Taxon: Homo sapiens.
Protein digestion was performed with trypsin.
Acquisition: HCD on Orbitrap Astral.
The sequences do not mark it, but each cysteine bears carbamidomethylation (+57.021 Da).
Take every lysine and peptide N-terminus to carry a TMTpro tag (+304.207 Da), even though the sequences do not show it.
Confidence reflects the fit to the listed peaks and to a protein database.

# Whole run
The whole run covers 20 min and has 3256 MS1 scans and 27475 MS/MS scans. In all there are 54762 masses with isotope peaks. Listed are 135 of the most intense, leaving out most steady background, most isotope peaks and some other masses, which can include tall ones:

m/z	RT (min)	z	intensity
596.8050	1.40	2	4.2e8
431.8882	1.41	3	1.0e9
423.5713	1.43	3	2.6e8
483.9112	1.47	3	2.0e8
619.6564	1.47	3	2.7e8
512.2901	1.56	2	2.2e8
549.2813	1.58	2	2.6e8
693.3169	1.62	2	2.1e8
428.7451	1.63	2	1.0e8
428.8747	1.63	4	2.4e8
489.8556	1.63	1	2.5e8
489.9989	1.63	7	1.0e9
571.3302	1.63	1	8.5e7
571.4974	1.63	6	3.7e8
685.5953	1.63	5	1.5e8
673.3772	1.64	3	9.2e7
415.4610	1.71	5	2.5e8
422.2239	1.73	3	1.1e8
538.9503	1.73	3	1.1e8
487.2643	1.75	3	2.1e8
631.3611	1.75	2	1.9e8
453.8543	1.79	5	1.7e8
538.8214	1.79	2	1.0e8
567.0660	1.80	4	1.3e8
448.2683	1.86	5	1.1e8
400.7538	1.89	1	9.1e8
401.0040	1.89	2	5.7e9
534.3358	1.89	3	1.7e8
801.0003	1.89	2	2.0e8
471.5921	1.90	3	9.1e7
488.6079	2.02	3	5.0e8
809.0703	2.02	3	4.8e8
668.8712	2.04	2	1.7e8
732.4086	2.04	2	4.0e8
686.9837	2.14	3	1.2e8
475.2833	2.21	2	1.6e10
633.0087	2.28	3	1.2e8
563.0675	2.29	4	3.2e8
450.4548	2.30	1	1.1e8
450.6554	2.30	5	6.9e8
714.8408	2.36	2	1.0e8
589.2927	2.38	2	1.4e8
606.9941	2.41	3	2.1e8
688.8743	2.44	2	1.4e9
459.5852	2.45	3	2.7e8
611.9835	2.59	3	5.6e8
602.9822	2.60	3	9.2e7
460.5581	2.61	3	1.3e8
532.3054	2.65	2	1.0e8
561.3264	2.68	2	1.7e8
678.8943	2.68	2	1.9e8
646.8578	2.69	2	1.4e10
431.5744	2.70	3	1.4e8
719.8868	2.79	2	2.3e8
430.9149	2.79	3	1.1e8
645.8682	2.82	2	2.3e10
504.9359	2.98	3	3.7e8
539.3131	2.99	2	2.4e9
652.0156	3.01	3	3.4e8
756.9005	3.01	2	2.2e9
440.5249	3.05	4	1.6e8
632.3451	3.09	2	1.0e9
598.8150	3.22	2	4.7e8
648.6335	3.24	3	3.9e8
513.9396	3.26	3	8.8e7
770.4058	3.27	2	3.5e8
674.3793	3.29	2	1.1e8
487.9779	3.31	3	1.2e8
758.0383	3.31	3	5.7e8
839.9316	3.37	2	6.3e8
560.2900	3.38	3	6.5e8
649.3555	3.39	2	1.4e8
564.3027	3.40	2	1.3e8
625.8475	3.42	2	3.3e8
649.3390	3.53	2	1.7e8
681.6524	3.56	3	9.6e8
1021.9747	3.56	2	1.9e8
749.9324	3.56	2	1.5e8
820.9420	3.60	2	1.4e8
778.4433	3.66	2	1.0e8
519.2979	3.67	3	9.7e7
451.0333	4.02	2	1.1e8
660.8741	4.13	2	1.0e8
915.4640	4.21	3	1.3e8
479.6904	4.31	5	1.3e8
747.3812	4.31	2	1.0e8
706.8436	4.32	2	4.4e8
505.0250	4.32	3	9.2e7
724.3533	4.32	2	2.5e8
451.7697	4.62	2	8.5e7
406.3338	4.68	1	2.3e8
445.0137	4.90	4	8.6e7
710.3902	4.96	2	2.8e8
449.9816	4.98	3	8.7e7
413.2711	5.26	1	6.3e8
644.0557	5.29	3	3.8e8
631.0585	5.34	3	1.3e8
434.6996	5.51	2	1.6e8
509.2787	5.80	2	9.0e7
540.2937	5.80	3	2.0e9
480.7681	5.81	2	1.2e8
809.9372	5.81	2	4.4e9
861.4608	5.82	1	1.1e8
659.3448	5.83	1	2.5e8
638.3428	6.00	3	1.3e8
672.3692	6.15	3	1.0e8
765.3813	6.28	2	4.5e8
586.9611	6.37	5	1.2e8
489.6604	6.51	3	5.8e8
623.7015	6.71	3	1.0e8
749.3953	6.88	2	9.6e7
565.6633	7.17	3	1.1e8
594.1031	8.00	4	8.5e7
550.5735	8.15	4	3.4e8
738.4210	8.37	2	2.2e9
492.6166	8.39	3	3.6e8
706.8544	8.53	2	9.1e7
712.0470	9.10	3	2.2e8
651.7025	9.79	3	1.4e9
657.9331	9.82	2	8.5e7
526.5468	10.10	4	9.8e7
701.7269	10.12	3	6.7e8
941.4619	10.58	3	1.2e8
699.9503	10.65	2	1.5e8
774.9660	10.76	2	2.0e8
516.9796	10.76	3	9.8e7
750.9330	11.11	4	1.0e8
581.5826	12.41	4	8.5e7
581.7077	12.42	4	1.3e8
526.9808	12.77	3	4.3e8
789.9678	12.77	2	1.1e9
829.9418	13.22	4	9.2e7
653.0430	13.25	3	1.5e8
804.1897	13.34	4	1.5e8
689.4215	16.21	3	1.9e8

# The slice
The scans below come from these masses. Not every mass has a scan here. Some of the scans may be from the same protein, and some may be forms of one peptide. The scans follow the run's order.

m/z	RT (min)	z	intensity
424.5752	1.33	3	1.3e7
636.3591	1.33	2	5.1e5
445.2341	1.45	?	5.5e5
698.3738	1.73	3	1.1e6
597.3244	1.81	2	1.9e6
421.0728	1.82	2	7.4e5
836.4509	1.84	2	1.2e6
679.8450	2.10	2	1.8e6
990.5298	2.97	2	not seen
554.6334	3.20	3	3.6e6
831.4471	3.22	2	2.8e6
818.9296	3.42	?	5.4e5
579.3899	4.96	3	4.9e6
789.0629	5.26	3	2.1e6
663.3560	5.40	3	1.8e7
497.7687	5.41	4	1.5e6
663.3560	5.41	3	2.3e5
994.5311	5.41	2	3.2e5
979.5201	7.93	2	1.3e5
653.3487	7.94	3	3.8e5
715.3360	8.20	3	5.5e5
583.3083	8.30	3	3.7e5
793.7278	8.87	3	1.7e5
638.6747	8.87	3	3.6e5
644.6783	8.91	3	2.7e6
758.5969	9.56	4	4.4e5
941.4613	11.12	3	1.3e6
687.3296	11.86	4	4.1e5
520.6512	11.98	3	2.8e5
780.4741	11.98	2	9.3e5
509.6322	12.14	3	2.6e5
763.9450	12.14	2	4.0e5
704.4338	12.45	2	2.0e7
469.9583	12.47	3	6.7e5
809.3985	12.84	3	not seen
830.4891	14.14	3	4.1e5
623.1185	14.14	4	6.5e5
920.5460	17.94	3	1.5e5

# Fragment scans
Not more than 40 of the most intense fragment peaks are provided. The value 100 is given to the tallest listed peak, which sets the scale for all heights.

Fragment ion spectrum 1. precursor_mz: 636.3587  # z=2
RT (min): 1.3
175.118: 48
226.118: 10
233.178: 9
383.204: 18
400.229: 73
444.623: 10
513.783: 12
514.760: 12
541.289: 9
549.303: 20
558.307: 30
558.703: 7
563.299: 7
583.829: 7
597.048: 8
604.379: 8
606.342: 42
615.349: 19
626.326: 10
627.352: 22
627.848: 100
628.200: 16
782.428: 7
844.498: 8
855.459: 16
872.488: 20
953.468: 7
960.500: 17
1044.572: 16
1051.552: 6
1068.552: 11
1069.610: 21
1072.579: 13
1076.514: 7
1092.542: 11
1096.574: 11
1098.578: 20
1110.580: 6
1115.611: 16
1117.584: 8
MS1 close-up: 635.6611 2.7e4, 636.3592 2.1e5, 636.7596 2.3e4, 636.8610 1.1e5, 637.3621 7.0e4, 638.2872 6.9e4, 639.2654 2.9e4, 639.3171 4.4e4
Peptide matches: {"NARPEPGAR": "99%"}
Protein: Isoform 3 of Seipin (BSCL2, Q96G97-4)
Annotation: 175.118 y1+; 226.118 int. PGA; 383.204 y4-NH3+; 400.229 y4+; 513.783 b7++; 549.303 b8++; 626.326 y6+; 627.352 precursor-H2O++; 627.848 precursor-NH3++; 782.428 y7+; 844.498 a5+; 855.459 b5-NH3+; 872.488 b5+

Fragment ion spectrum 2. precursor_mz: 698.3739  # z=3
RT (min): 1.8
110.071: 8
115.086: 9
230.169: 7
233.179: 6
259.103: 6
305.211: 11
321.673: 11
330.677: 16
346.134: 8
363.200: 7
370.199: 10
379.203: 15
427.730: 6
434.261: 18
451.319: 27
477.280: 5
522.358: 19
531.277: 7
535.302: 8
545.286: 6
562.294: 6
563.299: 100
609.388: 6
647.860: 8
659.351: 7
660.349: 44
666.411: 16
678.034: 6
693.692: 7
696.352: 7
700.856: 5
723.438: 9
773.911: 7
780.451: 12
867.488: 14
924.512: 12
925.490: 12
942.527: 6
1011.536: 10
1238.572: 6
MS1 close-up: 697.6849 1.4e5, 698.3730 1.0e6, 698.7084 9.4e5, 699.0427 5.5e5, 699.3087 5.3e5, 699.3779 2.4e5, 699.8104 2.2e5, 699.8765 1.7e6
Peptide matches: {"EEPPPARSGSGGGSAK isolated at M+1": "90%"}
Protein: Serine/threonine-protein kinase WNK1 (WNK1, Q9H4A3)
Annotation: 259.103 int. GSGG; 363.200 int. PPPA; 434.261 b1+; 451.319 y1+; 522.358 y2+; 535.302 a2+; 545.286 b2-H2O+; 563.299 b2+; 609.388 y3+; 659.351 y12-H2O++; 660.349 b3+; 666.411 y4+; 723.438 y5+; 780.451 y6+; 867.488 y7+; 924.512 y8+; 925.490 b6+; 1011.536 y9+

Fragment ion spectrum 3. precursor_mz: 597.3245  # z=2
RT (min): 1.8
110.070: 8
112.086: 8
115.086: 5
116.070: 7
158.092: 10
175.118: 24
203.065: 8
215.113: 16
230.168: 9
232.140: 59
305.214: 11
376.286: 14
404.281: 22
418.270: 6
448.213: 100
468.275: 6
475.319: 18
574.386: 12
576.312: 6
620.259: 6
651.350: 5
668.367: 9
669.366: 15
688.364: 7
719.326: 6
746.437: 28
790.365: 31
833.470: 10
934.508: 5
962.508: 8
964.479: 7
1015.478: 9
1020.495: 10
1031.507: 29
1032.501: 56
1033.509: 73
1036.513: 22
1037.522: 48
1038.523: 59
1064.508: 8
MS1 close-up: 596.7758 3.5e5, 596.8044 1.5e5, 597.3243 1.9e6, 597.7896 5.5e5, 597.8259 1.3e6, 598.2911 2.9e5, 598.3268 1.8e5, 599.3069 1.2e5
Peptide matches: {"VAVGDSEGR": "99%"}
Protein: Cytoplasmic dynein 1 intermediate chain 1 (DYNC1I1, O14576)
Annotation: 112.086 imm R-NH3; 158.092 y1-NH3+; 175.118 y1+; 203.065 int. DS; 215.113 y2-NH3+; 232.140 y2+; 305.214 tag ion; 376.286 a1+; 404.281 b1+; 448.213 y4+; 475.319 b2+; 574.386 b3+; 620.259 y6+; 719.326 y7+; 746.437 b5+; 790.365 y8+; 833.470 b6+; 934.508 a7+; 962.508 b7+

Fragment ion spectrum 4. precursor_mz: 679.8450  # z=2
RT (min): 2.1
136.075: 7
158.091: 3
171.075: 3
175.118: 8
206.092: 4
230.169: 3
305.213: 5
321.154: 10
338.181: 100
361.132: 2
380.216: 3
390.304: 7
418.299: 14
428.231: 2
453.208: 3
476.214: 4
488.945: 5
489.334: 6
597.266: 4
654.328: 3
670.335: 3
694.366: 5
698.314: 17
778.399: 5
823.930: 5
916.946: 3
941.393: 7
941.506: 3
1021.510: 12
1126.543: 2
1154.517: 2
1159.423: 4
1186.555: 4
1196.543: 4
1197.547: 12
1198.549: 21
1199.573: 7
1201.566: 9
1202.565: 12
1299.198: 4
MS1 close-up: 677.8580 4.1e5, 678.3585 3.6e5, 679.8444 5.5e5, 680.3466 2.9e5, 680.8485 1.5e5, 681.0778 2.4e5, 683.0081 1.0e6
Peptide matches: {"IAGDTSGDYR": "99%"}
Protein: Annexin A7 (ANXA7, P20073)
Annotation: 136.075 imm Y; 158.091 y1-NH3+; 175.118 y1+; 305.213 tag ion; 321.154 y2-NH3+; 338.181 y2+; 361.132 int. GDTS; 390.304 a1+; 418.299 b1+; 453.208 y3+; 489.334 b2+; 597.266 y5+; 698.314 y6+; 941.393 y9+; 1021.510 b8+

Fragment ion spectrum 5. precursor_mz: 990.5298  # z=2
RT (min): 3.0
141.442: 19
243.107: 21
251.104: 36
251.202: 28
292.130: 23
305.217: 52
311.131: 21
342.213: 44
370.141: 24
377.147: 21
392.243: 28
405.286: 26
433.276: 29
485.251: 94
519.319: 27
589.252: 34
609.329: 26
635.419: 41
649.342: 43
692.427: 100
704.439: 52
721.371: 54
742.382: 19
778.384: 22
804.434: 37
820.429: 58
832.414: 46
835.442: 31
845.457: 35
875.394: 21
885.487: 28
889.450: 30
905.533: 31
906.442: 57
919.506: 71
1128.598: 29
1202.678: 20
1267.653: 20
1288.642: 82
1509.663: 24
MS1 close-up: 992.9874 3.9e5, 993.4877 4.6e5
Peptide matches: {"SGAEEQGPIDGPSK": "90%"}
Protein: Trans-Golgi network integral membrane protein 2 (TGOLN2, O43493)
Annotation: 392.243 b1+; 649.342 b4+; 692.427 y4+; 778.384 b5+; 906.442 b6+

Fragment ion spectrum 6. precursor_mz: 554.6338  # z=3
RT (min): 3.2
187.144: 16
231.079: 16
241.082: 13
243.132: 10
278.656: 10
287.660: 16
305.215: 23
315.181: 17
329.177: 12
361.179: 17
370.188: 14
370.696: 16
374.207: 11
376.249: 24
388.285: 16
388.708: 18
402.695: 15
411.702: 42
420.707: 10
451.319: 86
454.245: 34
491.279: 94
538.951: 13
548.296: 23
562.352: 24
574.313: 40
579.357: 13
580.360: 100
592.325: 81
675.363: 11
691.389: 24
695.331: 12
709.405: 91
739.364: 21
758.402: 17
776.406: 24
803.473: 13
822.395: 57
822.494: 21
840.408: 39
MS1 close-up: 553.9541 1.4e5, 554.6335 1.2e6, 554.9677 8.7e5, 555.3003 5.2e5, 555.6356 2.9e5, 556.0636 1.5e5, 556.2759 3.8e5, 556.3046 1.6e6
Peptide matches: {"ADTM[Oxidation]TLEEK": "99%"}
Protein: Neuronal-specific septin-3 (SEPTIN3, Q9UH03)
Annotation: 243.132 int. LE; 305.215 tag ion; 376.249 b1+; 451.319 y1+; 491.279 b2+; 562.352 y2-H2O+; 574.313 b3-H2O+; 580.360 y2+; 592.325 b3+; 675.363 b4-CH4SO+; 691.389 y3-H2O+; 709.405 y3+; 739.364 b4+; 776.406 b5-CH4SO+; 822.395 b5-H2O+; 822.494 y4+; 840.408 b5+

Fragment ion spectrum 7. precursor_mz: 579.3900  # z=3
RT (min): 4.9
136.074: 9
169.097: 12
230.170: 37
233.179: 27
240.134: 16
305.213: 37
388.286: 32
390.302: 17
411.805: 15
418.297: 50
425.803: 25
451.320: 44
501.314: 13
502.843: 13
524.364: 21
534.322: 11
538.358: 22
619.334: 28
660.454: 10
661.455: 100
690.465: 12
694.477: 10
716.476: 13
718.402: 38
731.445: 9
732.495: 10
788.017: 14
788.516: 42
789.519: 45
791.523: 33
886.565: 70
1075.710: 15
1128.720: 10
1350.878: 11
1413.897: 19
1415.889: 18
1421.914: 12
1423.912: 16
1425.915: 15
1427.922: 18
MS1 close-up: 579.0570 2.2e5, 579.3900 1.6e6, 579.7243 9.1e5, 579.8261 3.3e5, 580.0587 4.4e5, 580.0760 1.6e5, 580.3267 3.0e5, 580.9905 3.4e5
Peptide matches: {"LKPGAPLK": "90%"}
Annotation: 169.097 int. AP; 305.213 tag ion; 390.302 a1+; 418.297 b1+; 425.803 b2++; 451.320 y1+; 502.843 b4++; 538.358 b5++; 661.455 y3+; 732.495 y4+; 789.519 y5+; 886.565 y6+; 1075.710 b5+

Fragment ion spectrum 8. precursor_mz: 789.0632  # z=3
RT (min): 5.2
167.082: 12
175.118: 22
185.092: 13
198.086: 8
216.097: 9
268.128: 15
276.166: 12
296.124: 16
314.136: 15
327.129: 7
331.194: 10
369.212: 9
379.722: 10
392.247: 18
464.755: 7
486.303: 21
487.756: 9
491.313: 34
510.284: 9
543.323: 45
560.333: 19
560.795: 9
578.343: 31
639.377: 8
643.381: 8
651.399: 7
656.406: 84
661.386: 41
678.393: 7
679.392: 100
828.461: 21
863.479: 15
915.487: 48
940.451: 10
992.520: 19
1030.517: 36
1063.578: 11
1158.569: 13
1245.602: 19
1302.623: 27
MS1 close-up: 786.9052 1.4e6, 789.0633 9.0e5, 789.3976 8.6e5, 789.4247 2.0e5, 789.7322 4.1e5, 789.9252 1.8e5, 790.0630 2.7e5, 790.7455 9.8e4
Peptide matches: {"SVSTPSEAGSQDSGDLGPLTR": "99%"}
Protein: Cytoplasmic dynein 1 intermediate chain 1 (DYNC1I1, O14576)
Annotation: 167.082 int. PS-H2O; 175.118 y1+; 185.092 int. PS; 198.086 int. SQ-H2O; 216.097 int. SQ; 276.166 y2+; 296.124 int. PSE-H2O; 314.136 int. PSE; 369.212 int. GPLT; 392.247 b1+; 486.303 y4+; 491.313 b2+; 543.323 y5+; 560.333 b3-H2O+; 578.343 b3+; 639.377 y6-NH3+; 651.399 a4+; 656.406 y6+; 661.386 b4-H2O+; 679.392 b4+; 828.461 y8+; 863.479 b6+; 915.487 y9+; 992.520 b7+; 1030.517 y10+; 1158.569 y11+; 1245.602 y12+; 1302.623 y13+

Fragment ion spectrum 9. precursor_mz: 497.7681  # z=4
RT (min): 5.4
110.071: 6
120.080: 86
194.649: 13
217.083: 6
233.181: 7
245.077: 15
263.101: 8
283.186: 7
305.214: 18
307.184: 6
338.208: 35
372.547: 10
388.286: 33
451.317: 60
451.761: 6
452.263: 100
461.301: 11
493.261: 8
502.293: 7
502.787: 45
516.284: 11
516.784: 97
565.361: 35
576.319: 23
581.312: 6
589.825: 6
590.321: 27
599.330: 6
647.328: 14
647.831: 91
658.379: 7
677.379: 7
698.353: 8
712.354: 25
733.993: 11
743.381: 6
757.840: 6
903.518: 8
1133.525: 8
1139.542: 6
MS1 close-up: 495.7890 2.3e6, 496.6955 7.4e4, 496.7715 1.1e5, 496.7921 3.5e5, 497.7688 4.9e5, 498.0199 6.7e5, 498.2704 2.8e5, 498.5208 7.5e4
Peptide matches: {"RVDIDEFDENK": "99%"}
Protein: Actin-related protein 2/3 complex subunit 5-like protein (ARPC5L, Q9BPX5)
Annotation: 120.080 imm F; 217.083 int. DE-CO; 245.077 int. DE; 263.101 int. FD; 283.186 y2++; 305.214 tag ion; 338.208 b3++; 451.317 y1+; 452.263 b5++; 493.261 precursor-H2O++++; 516.784 b6++; 565.361 y2+; 581.312 b7-H2O++; 590.321 b7++; 647.831 b8++; 658.379 b3-NH3+; 677.379 y3-NH3+; 712.354 b9++; 903.518 b5+

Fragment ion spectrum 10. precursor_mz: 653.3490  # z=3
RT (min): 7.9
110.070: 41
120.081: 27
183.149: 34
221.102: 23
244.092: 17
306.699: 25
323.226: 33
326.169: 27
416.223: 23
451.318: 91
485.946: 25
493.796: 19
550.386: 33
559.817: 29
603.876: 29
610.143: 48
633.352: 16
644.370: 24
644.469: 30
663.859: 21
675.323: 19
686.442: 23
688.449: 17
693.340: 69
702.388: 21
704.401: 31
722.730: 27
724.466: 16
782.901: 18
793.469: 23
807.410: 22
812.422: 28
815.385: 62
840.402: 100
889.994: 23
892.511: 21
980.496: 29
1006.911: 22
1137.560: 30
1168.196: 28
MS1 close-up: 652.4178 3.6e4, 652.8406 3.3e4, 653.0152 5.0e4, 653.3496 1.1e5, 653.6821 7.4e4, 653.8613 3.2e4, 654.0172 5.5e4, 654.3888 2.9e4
Peptide matches: {"DDGTFPLDNEVK": "90%"}
Protein: DEP domain-containing mTOR-interacting protein (DEPTOR, Q8TB45)
Annotation: 120.081 imm F; 326.169 int. PLD; 451.318 y1+; 550.386 y2+; 559.817 y7++; 633.352 y8++; 675.323 b4-H2O+; 693.340 b4+; 793.469 y4+; 840.402 b5+

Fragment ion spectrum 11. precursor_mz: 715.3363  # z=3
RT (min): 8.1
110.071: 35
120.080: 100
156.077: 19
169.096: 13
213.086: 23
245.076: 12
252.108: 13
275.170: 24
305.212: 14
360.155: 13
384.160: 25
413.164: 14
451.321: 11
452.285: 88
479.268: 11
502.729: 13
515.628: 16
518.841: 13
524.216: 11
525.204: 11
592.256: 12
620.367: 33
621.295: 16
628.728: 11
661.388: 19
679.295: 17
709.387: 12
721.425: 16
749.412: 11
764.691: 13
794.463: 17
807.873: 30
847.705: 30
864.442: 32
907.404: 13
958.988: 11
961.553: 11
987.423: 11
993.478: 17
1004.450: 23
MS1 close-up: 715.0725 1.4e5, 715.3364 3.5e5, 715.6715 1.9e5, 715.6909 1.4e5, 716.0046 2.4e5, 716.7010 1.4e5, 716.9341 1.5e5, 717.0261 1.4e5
Peptide matches: {"FPAEDEFPDLSAHNNH": "99%"}
Protein: Creatine kinase B-type (CKB, P12277)
Annotation: 110.071 imm H; 120.080 imm F; 156.077 y1+; 169.096 int. PA; 213.086 int. PD; 245.076 int. ED; 252.108 y2-H2O+; 305.212 tag ion; 360.155 int. FPD; 384.160 y3+; 413.164 int. PAED; 452.285 b1+; 502.729 y9++; 592.256 y5+; 620.367 b3+; 621.295 int. PDLSAH; 679.295 y6+; 749.412 b4+; 864.442 b5+; 907.404 y8+; 987.423 y9-NH3+; 993.478 b6+; 1004.450 y9+

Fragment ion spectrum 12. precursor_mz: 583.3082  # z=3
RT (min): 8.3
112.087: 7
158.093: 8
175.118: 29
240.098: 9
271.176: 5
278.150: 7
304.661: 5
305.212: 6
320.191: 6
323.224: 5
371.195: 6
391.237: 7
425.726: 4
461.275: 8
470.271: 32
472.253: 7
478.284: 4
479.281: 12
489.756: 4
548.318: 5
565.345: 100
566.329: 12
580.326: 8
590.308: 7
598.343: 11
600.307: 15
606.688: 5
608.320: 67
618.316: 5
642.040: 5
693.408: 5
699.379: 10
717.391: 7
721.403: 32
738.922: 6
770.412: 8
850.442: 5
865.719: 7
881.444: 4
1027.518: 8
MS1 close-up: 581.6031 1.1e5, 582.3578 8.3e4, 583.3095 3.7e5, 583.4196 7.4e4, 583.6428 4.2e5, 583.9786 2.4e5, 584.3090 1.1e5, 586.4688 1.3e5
Peptide matches: unknown

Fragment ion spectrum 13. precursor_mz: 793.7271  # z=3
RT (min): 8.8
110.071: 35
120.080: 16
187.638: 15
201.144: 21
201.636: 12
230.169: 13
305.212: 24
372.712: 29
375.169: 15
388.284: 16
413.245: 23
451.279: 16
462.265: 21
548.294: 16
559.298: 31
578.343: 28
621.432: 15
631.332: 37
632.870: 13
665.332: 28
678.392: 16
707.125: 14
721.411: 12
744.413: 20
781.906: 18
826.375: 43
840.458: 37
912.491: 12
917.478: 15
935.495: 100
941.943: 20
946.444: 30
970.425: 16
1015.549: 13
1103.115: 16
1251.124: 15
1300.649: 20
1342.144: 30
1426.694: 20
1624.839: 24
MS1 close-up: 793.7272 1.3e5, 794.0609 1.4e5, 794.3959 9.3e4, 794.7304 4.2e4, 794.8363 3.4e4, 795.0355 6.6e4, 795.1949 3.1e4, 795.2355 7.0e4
Peptide matches: {"PDNLQGGDDLDPNYVLSSR": "60%"}
Protein: Creatine kinase B-type (CKB, P12277), if the peptide is right
Annotation: 305.212 tag ion; 375.169 int. PNY; 462.265 y4+; 631.332 b3+; 744.413 b4+; 912.491 b6-NH3+; 917.478 y8-H2O+; 935.495 y8+; 1426.694 b11-H2O+

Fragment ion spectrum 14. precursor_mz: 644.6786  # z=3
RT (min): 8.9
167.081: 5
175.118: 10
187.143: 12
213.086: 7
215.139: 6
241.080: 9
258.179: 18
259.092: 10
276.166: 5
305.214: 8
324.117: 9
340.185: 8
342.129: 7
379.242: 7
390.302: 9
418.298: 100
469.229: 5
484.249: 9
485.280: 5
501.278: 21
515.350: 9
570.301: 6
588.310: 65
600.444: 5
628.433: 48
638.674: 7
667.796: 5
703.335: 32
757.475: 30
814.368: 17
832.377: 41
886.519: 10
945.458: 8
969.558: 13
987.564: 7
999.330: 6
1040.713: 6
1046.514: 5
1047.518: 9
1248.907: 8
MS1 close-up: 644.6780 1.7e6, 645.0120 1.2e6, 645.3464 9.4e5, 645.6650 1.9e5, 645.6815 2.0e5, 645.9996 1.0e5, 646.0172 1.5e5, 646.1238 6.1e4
Peptide matches: {"LPIEETLEDSPQTR": "99%"}
Protein: DCC-interacting protein 13-alpha (APPL1, Q9UKG1)
Annotation: 175.118 y1+; 187.143 int. TL-CO; 215.139 int. TL; 241.080 int. EE-H2O; 259.092 int. EE; 276.166 y2+; 305.214 tag ion; 340.185 int. PIE; 390.302 a1+; 418.298 b1+; 469.229 int. PIEE; 484.249 y4-NH3+; 501.278 y4+; 515.350 b2+; 570.301 y5-H2O+; 588.310 y5+; 600.444 a3+; 628.433 b3+; 638.674 precursor-H2O+++; 703.335 y6+; 757.475 b4+; 814.368 y7-H2O+; 832.377 y7+; 886.519 b5+; 945.458 y8+; 969.558 b6-H2O+; 987.564 b6+; 1046.514 y9+

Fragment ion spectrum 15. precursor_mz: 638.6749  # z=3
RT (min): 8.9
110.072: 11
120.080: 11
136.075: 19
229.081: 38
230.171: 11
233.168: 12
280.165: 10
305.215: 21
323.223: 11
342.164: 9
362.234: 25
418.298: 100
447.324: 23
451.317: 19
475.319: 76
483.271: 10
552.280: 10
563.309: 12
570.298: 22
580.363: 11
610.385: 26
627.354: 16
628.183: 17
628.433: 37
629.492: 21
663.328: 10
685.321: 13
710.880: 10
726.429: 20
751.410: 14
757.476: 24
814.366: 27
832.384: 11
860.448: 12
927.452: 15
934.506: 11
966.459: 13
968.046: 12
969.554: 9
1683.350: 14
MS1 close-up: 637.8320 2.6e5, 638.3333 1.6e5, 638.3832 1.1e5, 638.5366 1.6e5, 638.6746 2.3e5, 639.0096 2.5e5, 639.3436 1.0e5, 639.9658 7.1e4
Compared with scan 14, the neutral mass is about 18.01 Da lighter. Recurring here: scan 14's b1+, b3+ and b4+. Moved by the same mass: that scan's y4+ to 483.271, y5+ to 570.298, y6+ to 685.321, y7+ to 814.366, y8+ to 927.452.
Peptide matches: {"LPIEETLEDSPQT[Dehydrated]R": "80%", "LPIEETLEDS[Dehydrated]PQTR": "5%"}
The peaks do not settle the modification site.
Protein: DCC-interacting protein 13-alpha (APPL1, Q9UKG1)
Annotation for the first candidate: 305.215 tag ion; 418.298 b1+; 483.271 y4+; 570.298 y5+; 628.433 b3+; 685.321 y6+; 757.476 b4+; 814.366 y7+; 927.452 y8+; 969.554 b6-H2O+

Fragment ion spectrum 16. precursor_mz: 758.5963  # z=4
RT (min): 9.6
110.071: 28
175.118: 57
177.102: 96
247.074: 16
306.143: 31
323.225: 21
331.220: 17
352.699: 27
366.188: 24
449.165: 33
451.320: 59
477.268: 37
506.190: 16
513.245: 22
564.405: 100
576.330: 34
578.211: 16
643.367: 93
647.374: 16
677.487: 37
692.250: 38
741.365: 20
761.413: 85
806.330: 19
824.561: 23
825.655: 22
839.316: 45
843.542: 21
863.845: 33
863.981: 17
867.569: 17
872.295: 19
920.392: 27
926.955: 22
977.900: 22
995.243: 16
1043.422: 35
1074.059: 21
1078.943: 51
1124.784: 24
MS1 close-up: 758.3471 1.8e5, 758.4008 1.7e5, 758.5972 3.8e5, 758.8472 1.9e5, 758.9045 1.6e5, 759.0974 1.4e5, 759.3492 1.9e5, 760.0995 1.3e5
Peptide matches: {"GDVAGGLAMDIDNCSVMAVDCEDRR isolated at M+1": "99%"}
Protein: DCC-interacting protein 13-alpha (APPL1, Q9UKG1)
Annotation: 175.118 y1+; 331.220 y2+; 477.268 b2+; 576.330 b3+; 647.374 b4+; 761.413 b6+; 806.330 y13++; 863.845 y14++; 920.392 y15++; 977.900 y16++; 1043.422 y17++; 1078.943 y18++

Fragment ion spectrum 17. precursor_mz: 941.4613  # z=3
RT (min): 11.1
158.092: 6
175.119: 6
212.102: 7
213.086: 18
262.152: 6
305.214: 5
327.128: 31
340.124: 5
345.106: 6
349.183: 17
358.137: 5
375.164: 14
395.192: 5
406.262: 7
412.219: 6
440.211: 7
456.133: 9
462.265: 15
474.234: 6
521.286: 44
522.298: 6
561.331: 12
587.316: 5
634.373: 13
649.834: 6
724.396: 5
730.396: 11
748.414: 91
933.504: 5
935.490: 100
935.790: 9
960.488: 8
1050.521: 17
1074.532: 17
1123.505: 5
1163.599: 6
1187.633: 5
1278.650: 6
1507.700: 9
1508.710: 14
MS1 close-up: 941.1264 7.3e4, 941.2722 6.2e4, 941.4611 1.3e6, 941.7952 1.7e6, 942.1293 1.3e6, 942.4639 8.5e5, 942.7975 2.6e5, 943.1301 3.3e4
Peptide matches: {"TDLNPDNLQGGDDLDPNYVLSSR": "99%"}
Protein: Creatine kinase B-type (CKB, P12277)
Annotation: 158.092 y1-NH3+; 175.119 y1+; 212.102 int. NP; 213.086 int. PD; 262.152 y2+; 305.214 tag ion; 327.128 int. NPD; 345.106 int. GGDD; 349.183 y3+; 358.137 int. QGGD; 375.164 int. PNY; 406.262 b1+; 440.211 int. DLNP; 462.265 y4+; 474.234 int. PNYV; 521.286 b2+; 561.331 y5+; 587.316 int. PNYVL; 634.373 b3+; 724.396 y6+; 730.396 b4-H2O+; 748.414 b4+; 935.490 y8+; 935.790 precursor-NH3+++; 960.488 b6+; 1050.521 y9+; 1074.532 b7+; 1163.599 y10+; 1187.633 b8+; 1278.650 y11+; 1507.700 y14+; 1508.710 y14+ M+1

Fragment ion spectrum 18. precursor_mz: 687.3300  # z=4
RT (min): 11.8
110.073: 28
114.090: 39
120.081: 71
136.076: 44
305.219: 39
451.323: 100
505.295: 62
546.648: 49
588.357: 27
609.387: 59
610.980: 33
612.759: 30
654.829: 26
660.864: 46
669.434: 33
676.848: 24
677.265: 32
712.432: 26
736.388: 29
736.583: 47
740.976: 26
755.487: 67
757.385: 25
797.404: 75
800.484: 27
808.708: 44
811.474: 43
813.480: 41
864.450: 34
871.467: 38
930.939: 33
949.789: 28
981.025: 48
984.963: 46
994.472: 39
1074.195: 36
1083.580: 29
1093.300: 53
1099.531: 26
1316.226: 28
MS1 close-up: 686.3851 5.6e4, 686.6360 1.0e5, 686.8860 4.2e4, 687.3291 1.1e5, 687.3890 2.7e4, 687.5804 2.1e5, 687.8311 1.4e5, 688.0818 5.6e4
Peptide matches: {"AEYEFDSPYWDDISDSAK": "60%"}
Protein: Calcium/calmodulin-dependent protein kinase type 1D (CAMK1D, Q8IU85) (or a close relative), if the peptide is right
Annotation: 120.081 imm F; 136.076 imm Y; 451.323 y1+; 505.295 b2+; 609.387 y3+; 797.404 b4+

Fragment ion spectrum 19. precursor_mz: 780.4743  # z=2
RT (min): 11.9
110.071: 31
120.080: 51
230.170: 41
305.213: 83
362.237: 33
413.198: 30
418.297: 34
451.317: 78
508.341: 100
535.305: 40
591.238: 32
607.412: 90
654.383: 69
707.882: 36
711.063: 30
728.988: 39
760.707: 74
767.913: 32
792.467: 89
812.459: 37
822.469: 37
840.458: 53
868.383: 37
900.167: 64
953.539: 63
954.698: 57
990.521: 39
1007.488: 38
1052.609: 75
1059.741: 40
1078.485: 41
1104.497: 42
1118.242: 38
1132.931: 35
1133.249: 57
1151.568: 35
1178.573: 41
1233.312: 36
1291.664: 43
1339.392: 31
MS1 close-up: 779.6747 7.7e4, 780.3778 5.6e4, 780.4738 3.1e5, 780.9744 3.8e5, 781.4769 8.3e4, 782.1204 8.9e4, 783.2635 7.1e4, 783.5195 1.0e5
Peptide matches: {"TFTWLVGK": "99%"}
Protein: Unconventional myosin-Ic (MYO1C, O00159)
Annotation: 120.080 imm F; 305.213 tag ion; 451.317 y1+; 508.341 y2+; 607.412 y3+; 654.383 b3+; 812.459 a4+; 840.458 b4+; 953.539 b5+; 1052.609 b6+

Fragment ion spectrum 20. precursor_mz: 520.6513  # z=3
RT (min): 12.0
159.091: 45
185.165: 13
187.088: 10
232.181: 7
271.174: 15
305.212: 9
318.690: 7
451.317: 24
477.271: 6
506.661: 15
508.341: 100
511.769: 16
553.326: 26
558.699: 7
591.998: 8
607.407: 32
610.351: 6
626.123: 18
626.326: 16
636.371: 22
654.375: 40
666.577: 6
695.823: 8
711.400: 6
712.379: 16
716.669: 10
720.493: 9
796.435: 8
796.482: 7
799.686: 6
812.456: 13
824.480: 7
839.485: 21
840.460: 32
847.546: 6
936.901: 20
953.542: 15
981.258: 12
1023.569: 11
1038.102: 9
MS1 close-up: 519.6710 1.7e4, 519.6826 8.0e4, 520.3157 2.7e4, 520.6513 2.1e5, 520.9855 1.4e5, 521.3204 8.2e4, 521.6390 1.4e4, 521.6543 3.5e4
The same neutral mass as scan 19, in a different charge state and at about the same time. Recurring here: that scan's b3+, b4+, b5+, y1+, y2+ and y3+.
Peptide matches: {"TFTWLVGK": "99%"}
Protein: Unconventional myosin-Ic (MYO1C, O00159)
Annotation: 159.091 imm W; 305.212 tag ion; 451.317 y1+; 508.341 y2+; 553.326 b2+; 607.407 y3+; 636.371 b3-H2O+; 654.375 b3+; 720.493 y4+; 812.456 a4+; 840.460 b4+; 953.542 b5+

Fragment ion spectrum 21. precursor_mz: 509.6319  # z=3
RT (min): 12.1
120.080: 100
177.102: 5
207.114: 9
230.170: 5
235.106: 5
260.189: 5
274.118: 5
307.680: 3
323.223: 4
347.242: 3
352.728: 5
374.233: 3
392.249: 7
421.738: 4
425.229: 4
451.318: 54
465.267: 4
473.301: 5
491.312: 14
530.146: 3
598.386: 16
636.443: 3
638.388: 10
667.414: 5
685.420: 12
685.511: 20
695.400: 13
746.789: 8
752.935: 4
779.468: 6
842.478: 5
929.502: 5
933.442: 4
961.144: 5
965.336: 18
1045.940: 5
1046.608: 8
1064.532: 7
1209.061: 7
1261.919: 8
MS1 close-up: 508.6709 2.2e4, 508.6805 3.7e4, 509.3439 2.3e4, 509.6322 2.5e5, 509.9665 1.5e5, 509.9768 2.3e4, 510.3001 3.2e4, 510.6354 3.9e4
Peptide matches: {"SVFGFSFK": "99%"}
Protein: Threonine--tRNA ligase 1, cytoplasmic (TARS1, P26639)
Annotation: 120.080 imm F; 207.114 int. FS-CO; 235.106 int. FS; 392.249 b1+; 451.318 y1+; 473.301 b2-H2O+; 491.312 b2+; 598.386 y2+; 638.388 b3+; 667.414 y3-H2O+; 685.420 y3+; 695.400 b4+; 842.478 b5+; 929.502 b6+

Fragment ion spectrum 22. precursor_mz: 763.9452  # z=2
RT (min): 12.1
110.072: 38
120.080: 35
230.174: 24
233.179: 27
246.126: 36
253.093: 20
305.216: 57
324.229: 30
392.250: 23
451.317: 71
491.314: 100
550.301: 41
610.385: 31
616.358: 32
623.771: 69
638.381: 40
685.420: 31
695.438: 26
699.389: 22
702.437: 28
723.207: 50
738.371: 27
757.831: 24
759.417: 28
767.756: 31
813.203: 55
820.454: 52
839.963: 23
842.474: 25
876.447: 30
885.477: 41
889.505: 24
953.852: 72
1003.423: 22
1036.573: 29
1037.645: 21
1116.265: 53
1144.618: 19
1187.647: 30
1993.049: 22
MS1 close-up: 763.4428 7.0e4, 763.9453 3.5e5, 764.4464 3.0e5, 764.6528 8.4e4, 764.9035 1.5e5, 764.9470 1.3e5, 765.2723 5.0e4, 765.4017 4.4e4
Same neutral mass as scan 21, in a different charge state and at about the same time. Recurring here: scan 21's b1+, b2+, b3+, b5+, y1+ and y3+.
Peptide matches: {"SVFGFSFK": "98%"}
Protein: Threonine--tRNA ligase 1, cytoplasmic (TARS1, P26639)
Annotation: 120.080 imm F; 305.216 tag ion; 392.250 b1+; 451.317 y1+; 491.314 b2+; 610.385 a3+; 638.381 b3+; 685.420 y3+; 842.474 b5+; 889.505 y5+; 1036.573 y6+

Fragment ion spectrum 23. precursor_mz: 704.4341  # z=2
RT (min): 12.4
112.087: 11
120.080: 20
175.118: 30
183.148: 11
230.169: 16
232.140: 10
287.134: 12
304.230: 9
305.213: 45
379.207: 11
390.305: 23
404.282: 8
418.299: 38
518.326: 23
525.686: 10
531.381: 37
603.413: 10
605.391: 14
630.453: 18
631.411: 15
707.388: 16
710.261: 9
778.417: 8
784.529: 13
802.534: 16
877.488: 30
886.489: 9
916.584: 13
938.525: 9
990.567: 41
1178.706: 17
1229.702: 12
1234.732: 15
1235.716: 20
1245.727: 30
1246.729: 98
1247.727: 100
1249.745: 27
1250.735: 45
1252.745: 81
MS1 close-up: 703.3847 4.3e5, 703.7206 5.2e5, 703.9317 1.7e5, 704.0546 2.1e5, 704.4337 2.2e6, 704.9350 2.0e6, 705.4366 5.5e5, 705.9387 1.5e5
Peptide matches: {"ILVATNLFGR": "99%"}
Protein: Spliceosome RNA helicase DDX39B (DDX39B, Q13838) (or a close relative)
Annotation: 112.087 imm R-NH3; 120.080 imm F; 175.118 y1+; 232.140 y2+; 287.134 int. ATN; 305.213 tag ion; 379.207 y3+; 390.305 a1+; 418.299 b1+; 531.381 b2+; 630.453 b3+; 707.388 y6+; 778.417 y7+; 784.529 b5-H2O+; 802.534 b5+; 877.488 y8+; 916.584 b6+; 990.567 y9+

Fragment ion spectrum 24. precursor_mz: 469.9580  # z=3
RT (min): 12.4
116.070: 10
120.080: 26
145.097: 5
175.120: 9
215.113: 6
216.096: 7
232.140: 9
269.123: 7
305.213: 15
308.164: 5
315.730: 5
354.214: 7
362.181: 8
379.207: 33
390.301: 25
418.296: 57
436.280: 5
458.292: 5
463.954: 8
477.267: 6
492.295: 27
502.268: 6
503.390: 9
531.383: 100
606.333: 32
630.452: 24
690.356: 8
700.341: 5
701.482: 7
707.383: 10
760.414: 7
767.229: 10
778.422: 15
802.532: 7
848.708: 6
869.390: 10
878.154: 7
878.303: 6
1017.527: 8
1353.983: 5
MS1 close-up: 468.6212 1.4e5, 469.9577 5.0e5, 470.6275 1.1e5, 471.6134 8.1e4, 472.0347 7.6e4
The same neutral mass as scan 23, at another charge and at about the same time. Shared peaks include scan 23's b2+, b3+, b5+, y1+, y2+, y3+, y6+ and y7+.
Peptide matches: {"ILVATNLFGR": "99%"}
Protein: Spliceosome RNA helicase DDX39B (DDX39B, Q13838) (or a close relative)
Annotation: 120.080 imm F; 175.120 y1+; 215.113 y2-NH3+; 216.096 int. TN; 232.140 y2+; 305.213 tag ion; 362.181 y3-NH3+; 379.207 y3+; 390.301 a1+; 418.296 b1+; 463.954 precursor-H2O+++; 492.295 y4+; 503.390 a2+; 531.383 b2+; 606.333 y5+; 630.452 b3+; 690.356 y6-NH3+; 701.482 b4+; 707.383 y6+; 760.414 y7-H2O+; 778.422 y7+; 802.532 b5+

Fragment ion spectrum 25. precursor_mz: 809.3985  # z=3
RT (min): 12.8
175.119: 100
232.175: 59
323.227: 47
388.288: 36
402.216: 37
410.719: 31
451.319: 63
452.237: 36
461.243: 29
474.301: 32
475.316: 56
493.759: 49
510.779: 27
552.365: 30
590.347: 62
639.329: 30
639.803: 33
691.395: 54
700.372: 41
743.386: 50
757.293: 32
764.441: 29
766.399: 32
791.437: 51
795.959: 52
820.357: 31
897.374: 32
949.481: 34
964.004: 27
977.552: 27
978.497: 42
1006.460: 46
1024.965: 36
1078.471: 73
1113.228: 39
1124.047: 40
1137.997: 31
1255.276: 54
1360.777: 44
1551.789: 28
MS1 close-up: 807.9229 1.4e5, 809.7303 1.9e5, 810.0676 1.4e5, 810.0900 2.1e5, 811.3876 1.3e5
Peptide matches: {"GLDTETTVEVAWCELQDR": "90%"}
Protein: Serine/threonine-protein kinase WNK1 (WNK1, Q9H4A3)
Annotation: 175.119 y1+; 475.316 b2+; 590.347 b3+; 691.395 b4+; 820.357 y6+; 1006.460 y7+

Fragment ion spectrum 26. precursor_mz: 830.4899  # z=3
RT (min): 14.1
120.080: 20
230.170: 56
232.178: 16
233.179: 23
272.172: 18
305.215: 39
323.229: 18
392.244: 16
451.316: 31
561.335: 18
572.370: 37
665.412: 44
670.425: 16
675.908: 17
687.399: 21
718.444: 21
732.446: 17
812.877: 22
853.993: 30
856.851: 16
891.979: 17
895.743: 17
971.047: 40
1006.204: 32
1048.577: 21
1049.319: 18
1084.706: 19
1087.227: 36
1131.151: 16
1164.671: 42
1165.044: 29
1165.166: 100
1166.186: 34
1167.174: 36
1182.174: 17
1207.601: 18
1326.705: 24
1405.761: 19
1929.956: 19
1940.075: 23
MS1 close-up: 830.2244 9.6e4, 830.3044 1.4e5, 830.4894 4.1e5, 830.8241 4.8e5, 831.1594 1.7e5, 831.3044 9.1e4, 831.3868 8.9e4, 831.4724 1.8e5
Peptide matches: {"SIFKPFIFVDDVK with a sodium ion in place of a proton (+21.982 Da); the site is not settled": "90%"}
Protein: Secernin-1 (SCRN1, Q12765)
Annotation: 120.080 imm F; 305.215 tag ion; 392.244 b1+; 451.316 y1+; 665.412 y3+; 1048.577 y6+; 1084.706 b4+; 1405.761 y9+; 1940.075 b11+

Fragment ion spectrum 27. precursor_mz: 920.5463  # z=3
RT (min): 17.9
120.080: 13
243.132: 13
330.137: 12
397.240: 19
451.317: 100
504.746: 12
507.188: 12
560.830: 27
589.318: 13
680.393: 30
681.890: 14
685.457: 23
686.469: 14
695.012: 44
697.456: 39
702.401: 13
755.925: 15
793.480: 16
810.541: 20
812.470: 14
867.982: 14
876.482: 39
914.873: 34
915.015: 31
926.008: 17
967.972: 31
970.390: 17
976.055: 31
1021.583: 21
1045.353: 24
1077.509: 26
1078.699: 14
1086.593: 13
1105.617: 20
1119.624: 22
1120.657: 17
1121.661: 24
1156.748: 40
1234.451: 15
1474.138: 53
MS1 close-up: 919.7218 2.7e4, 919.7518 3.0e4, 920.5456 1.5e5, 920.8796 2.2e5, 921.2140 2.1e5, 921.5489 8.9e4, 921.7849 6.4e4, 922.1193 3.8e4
Peptide matches: {"LFDLLDVLEFNQVVIFVK": "90%"}
Protein: Spliceosome RNA helicase DDX39B (DDX39B, Q13838)
Annotation: 120.080 imm F; 451.317 y1+; 680.393 b3+; 697.456 y3+; 793.480 b4+; 810.541 y4+; 914.873 precursor-NH3+++; 1021.583 b6+; 1120.657 b7+

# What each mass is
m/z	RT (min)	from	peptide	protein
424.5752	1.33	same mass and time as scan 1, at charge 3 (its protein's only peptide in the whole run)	NARPEPGAR	BSCL2 (rests on one peptide)
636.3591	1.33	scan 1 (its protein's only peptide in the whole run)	NARPEPGAR	BSCL2 (rests on one peptide)
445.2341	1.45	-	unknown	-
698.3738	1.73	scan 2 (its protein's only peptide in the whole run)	EEPPPARSGSGGGSAK isolated at M+1	WNK1 (rests on one peptide)
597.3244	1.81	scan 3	VAVGDSEGR	DYNC1I1
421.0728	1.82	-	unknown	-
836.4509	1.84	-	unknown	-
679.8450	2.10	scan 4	IAGDTSGDYR	ANXA7
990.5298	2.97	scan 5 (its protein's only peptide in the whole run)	SGAEEQGPIDGPSK	TGOLN2 (rests on one peptide)
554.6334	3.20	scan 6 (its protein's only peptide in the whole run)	ADTM[Oxidation]TLEEK	SEPTIN3 (rests on one peptide)
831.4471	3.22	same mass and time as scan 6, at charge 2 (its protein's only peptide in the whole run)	ADTM[Oxidation]TLEEK	SEPTIN3 (rests on one peptide)
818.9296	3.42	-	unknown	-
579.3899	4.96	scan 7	LKPGAPLK	-
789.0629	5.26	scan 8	SVSTPSEAGSQDSGDLGPLTR	DYNC1I1
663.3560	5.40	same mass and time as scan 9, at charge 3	RVDIDEFDENK	ARPC5L
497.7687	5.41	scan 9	RVDIDEFDENK	ARPC5L
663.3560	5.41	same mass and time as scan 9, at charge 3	RVDIDEFDENK	ARPC5L
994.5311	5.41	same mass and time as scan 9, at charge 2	RVDIDEFDENK	ARPC5L
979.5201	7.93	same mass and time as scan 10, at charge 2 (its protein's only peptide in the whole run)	DDGTFPLDNEVK	DEPTOR (rests on one peptide)
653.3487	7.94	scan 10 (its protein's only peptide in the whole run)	DDGTFPLDNEVK	DEPTOR (rests on one peptide)
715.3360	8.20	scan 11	FPAEDEFPDLSAHNNH	CKB
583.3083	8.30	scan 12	unknown	-
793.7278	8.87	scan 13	PDNLQGGDDLDPNYVLSSR (uncertain)	CKB, if the peptide is right
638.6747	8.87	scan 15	LPIEETLEDSPQT[Dehydrated]R (site uncertain)	APPL1
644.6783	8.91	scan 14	LPIEETLEDSPQTR	APPL1
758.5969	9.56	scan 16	GDVAGGLAMDIDNCSVMAVDCEDRR isolated at M+1	APPL1
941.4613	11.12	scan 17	TDLNPDNLQGGDDLDPNYVLSSR	CKB
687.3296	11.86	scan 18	AEYEFDSPYWDDISDSAK (uncertain)	CAMK1D (or a close relative), if the peptide is right
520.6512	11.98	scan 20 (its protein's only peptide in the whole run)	TFTWLVGK	MYO1C (rests on one peptide)
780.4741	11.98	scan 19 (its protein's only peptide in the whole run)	TFTWLVGK	MYO1C (rests on one peptide)
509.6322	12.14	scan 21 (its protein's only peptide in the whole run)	SVFGFSFK	TARS1 (rests on one peptide)
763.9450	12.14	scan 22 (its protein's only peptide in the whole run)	SVFGFSFK	TARS1 (rests on one peptide)
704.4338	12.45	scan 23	ILVATNLFGR	DDX39B (or a close relative)
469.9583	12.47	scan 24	ILVATNLFGR	DDX39B (or a close relative)
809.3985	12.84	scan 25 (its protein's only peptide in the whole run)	GLDTETTVEVAWCELQDR	WNK1 (rests on one peptide)
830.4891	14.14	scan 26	SIFKPFIFVDDVK + a sodium ion in place of a proton (+21.982 Da) (site open)	SCRN1
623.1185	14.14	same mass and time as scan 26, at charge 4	SIFKPFIFVDDVK, carrying a sodium ion in place of a proton (+21.982 Da) at an undetermined site	SCRN1
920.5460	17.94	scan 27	LFDLLDVLEFNQVVIFVK	DDX39B

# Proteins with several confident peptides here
- Scans 2 and 25: 2 peptides of Serine/threonine-protein kinase WNK1 (WNK1, Q9H4A3). These scans cover residues 176-191 and 238-255 of its 2382 residues.
- Scans 3 and 8: 2 peptides of Cytoplasmic dynein 1 intermediate chain 1 (DYNC1I1, O14576). These scans cover residues 102-122 and 593-601 of its 645 residues.
- Scans 11 and 17: 2 peptides of Creatine kinase B-type (CKB, P12277). These scans cover residues 14-29 and 108-130 of its 381 residues. Scan 13 may belong here too.
- Scans 14, 15 and 16: 2 peptides of DCC-interacting protein 13-alpha (APPL1, Q9UKG1). These scans cover residues 7-20 and 315-339 of its 709 residues.
- Scans 23, 24 and 27: 2 peptides of Spliceosome RNA helicase DDX39B (DDX39B, Q13838). These scans cover residues 278-295 and 340-349 of its 428 residues. 1 of the peptides could also come from a close relative.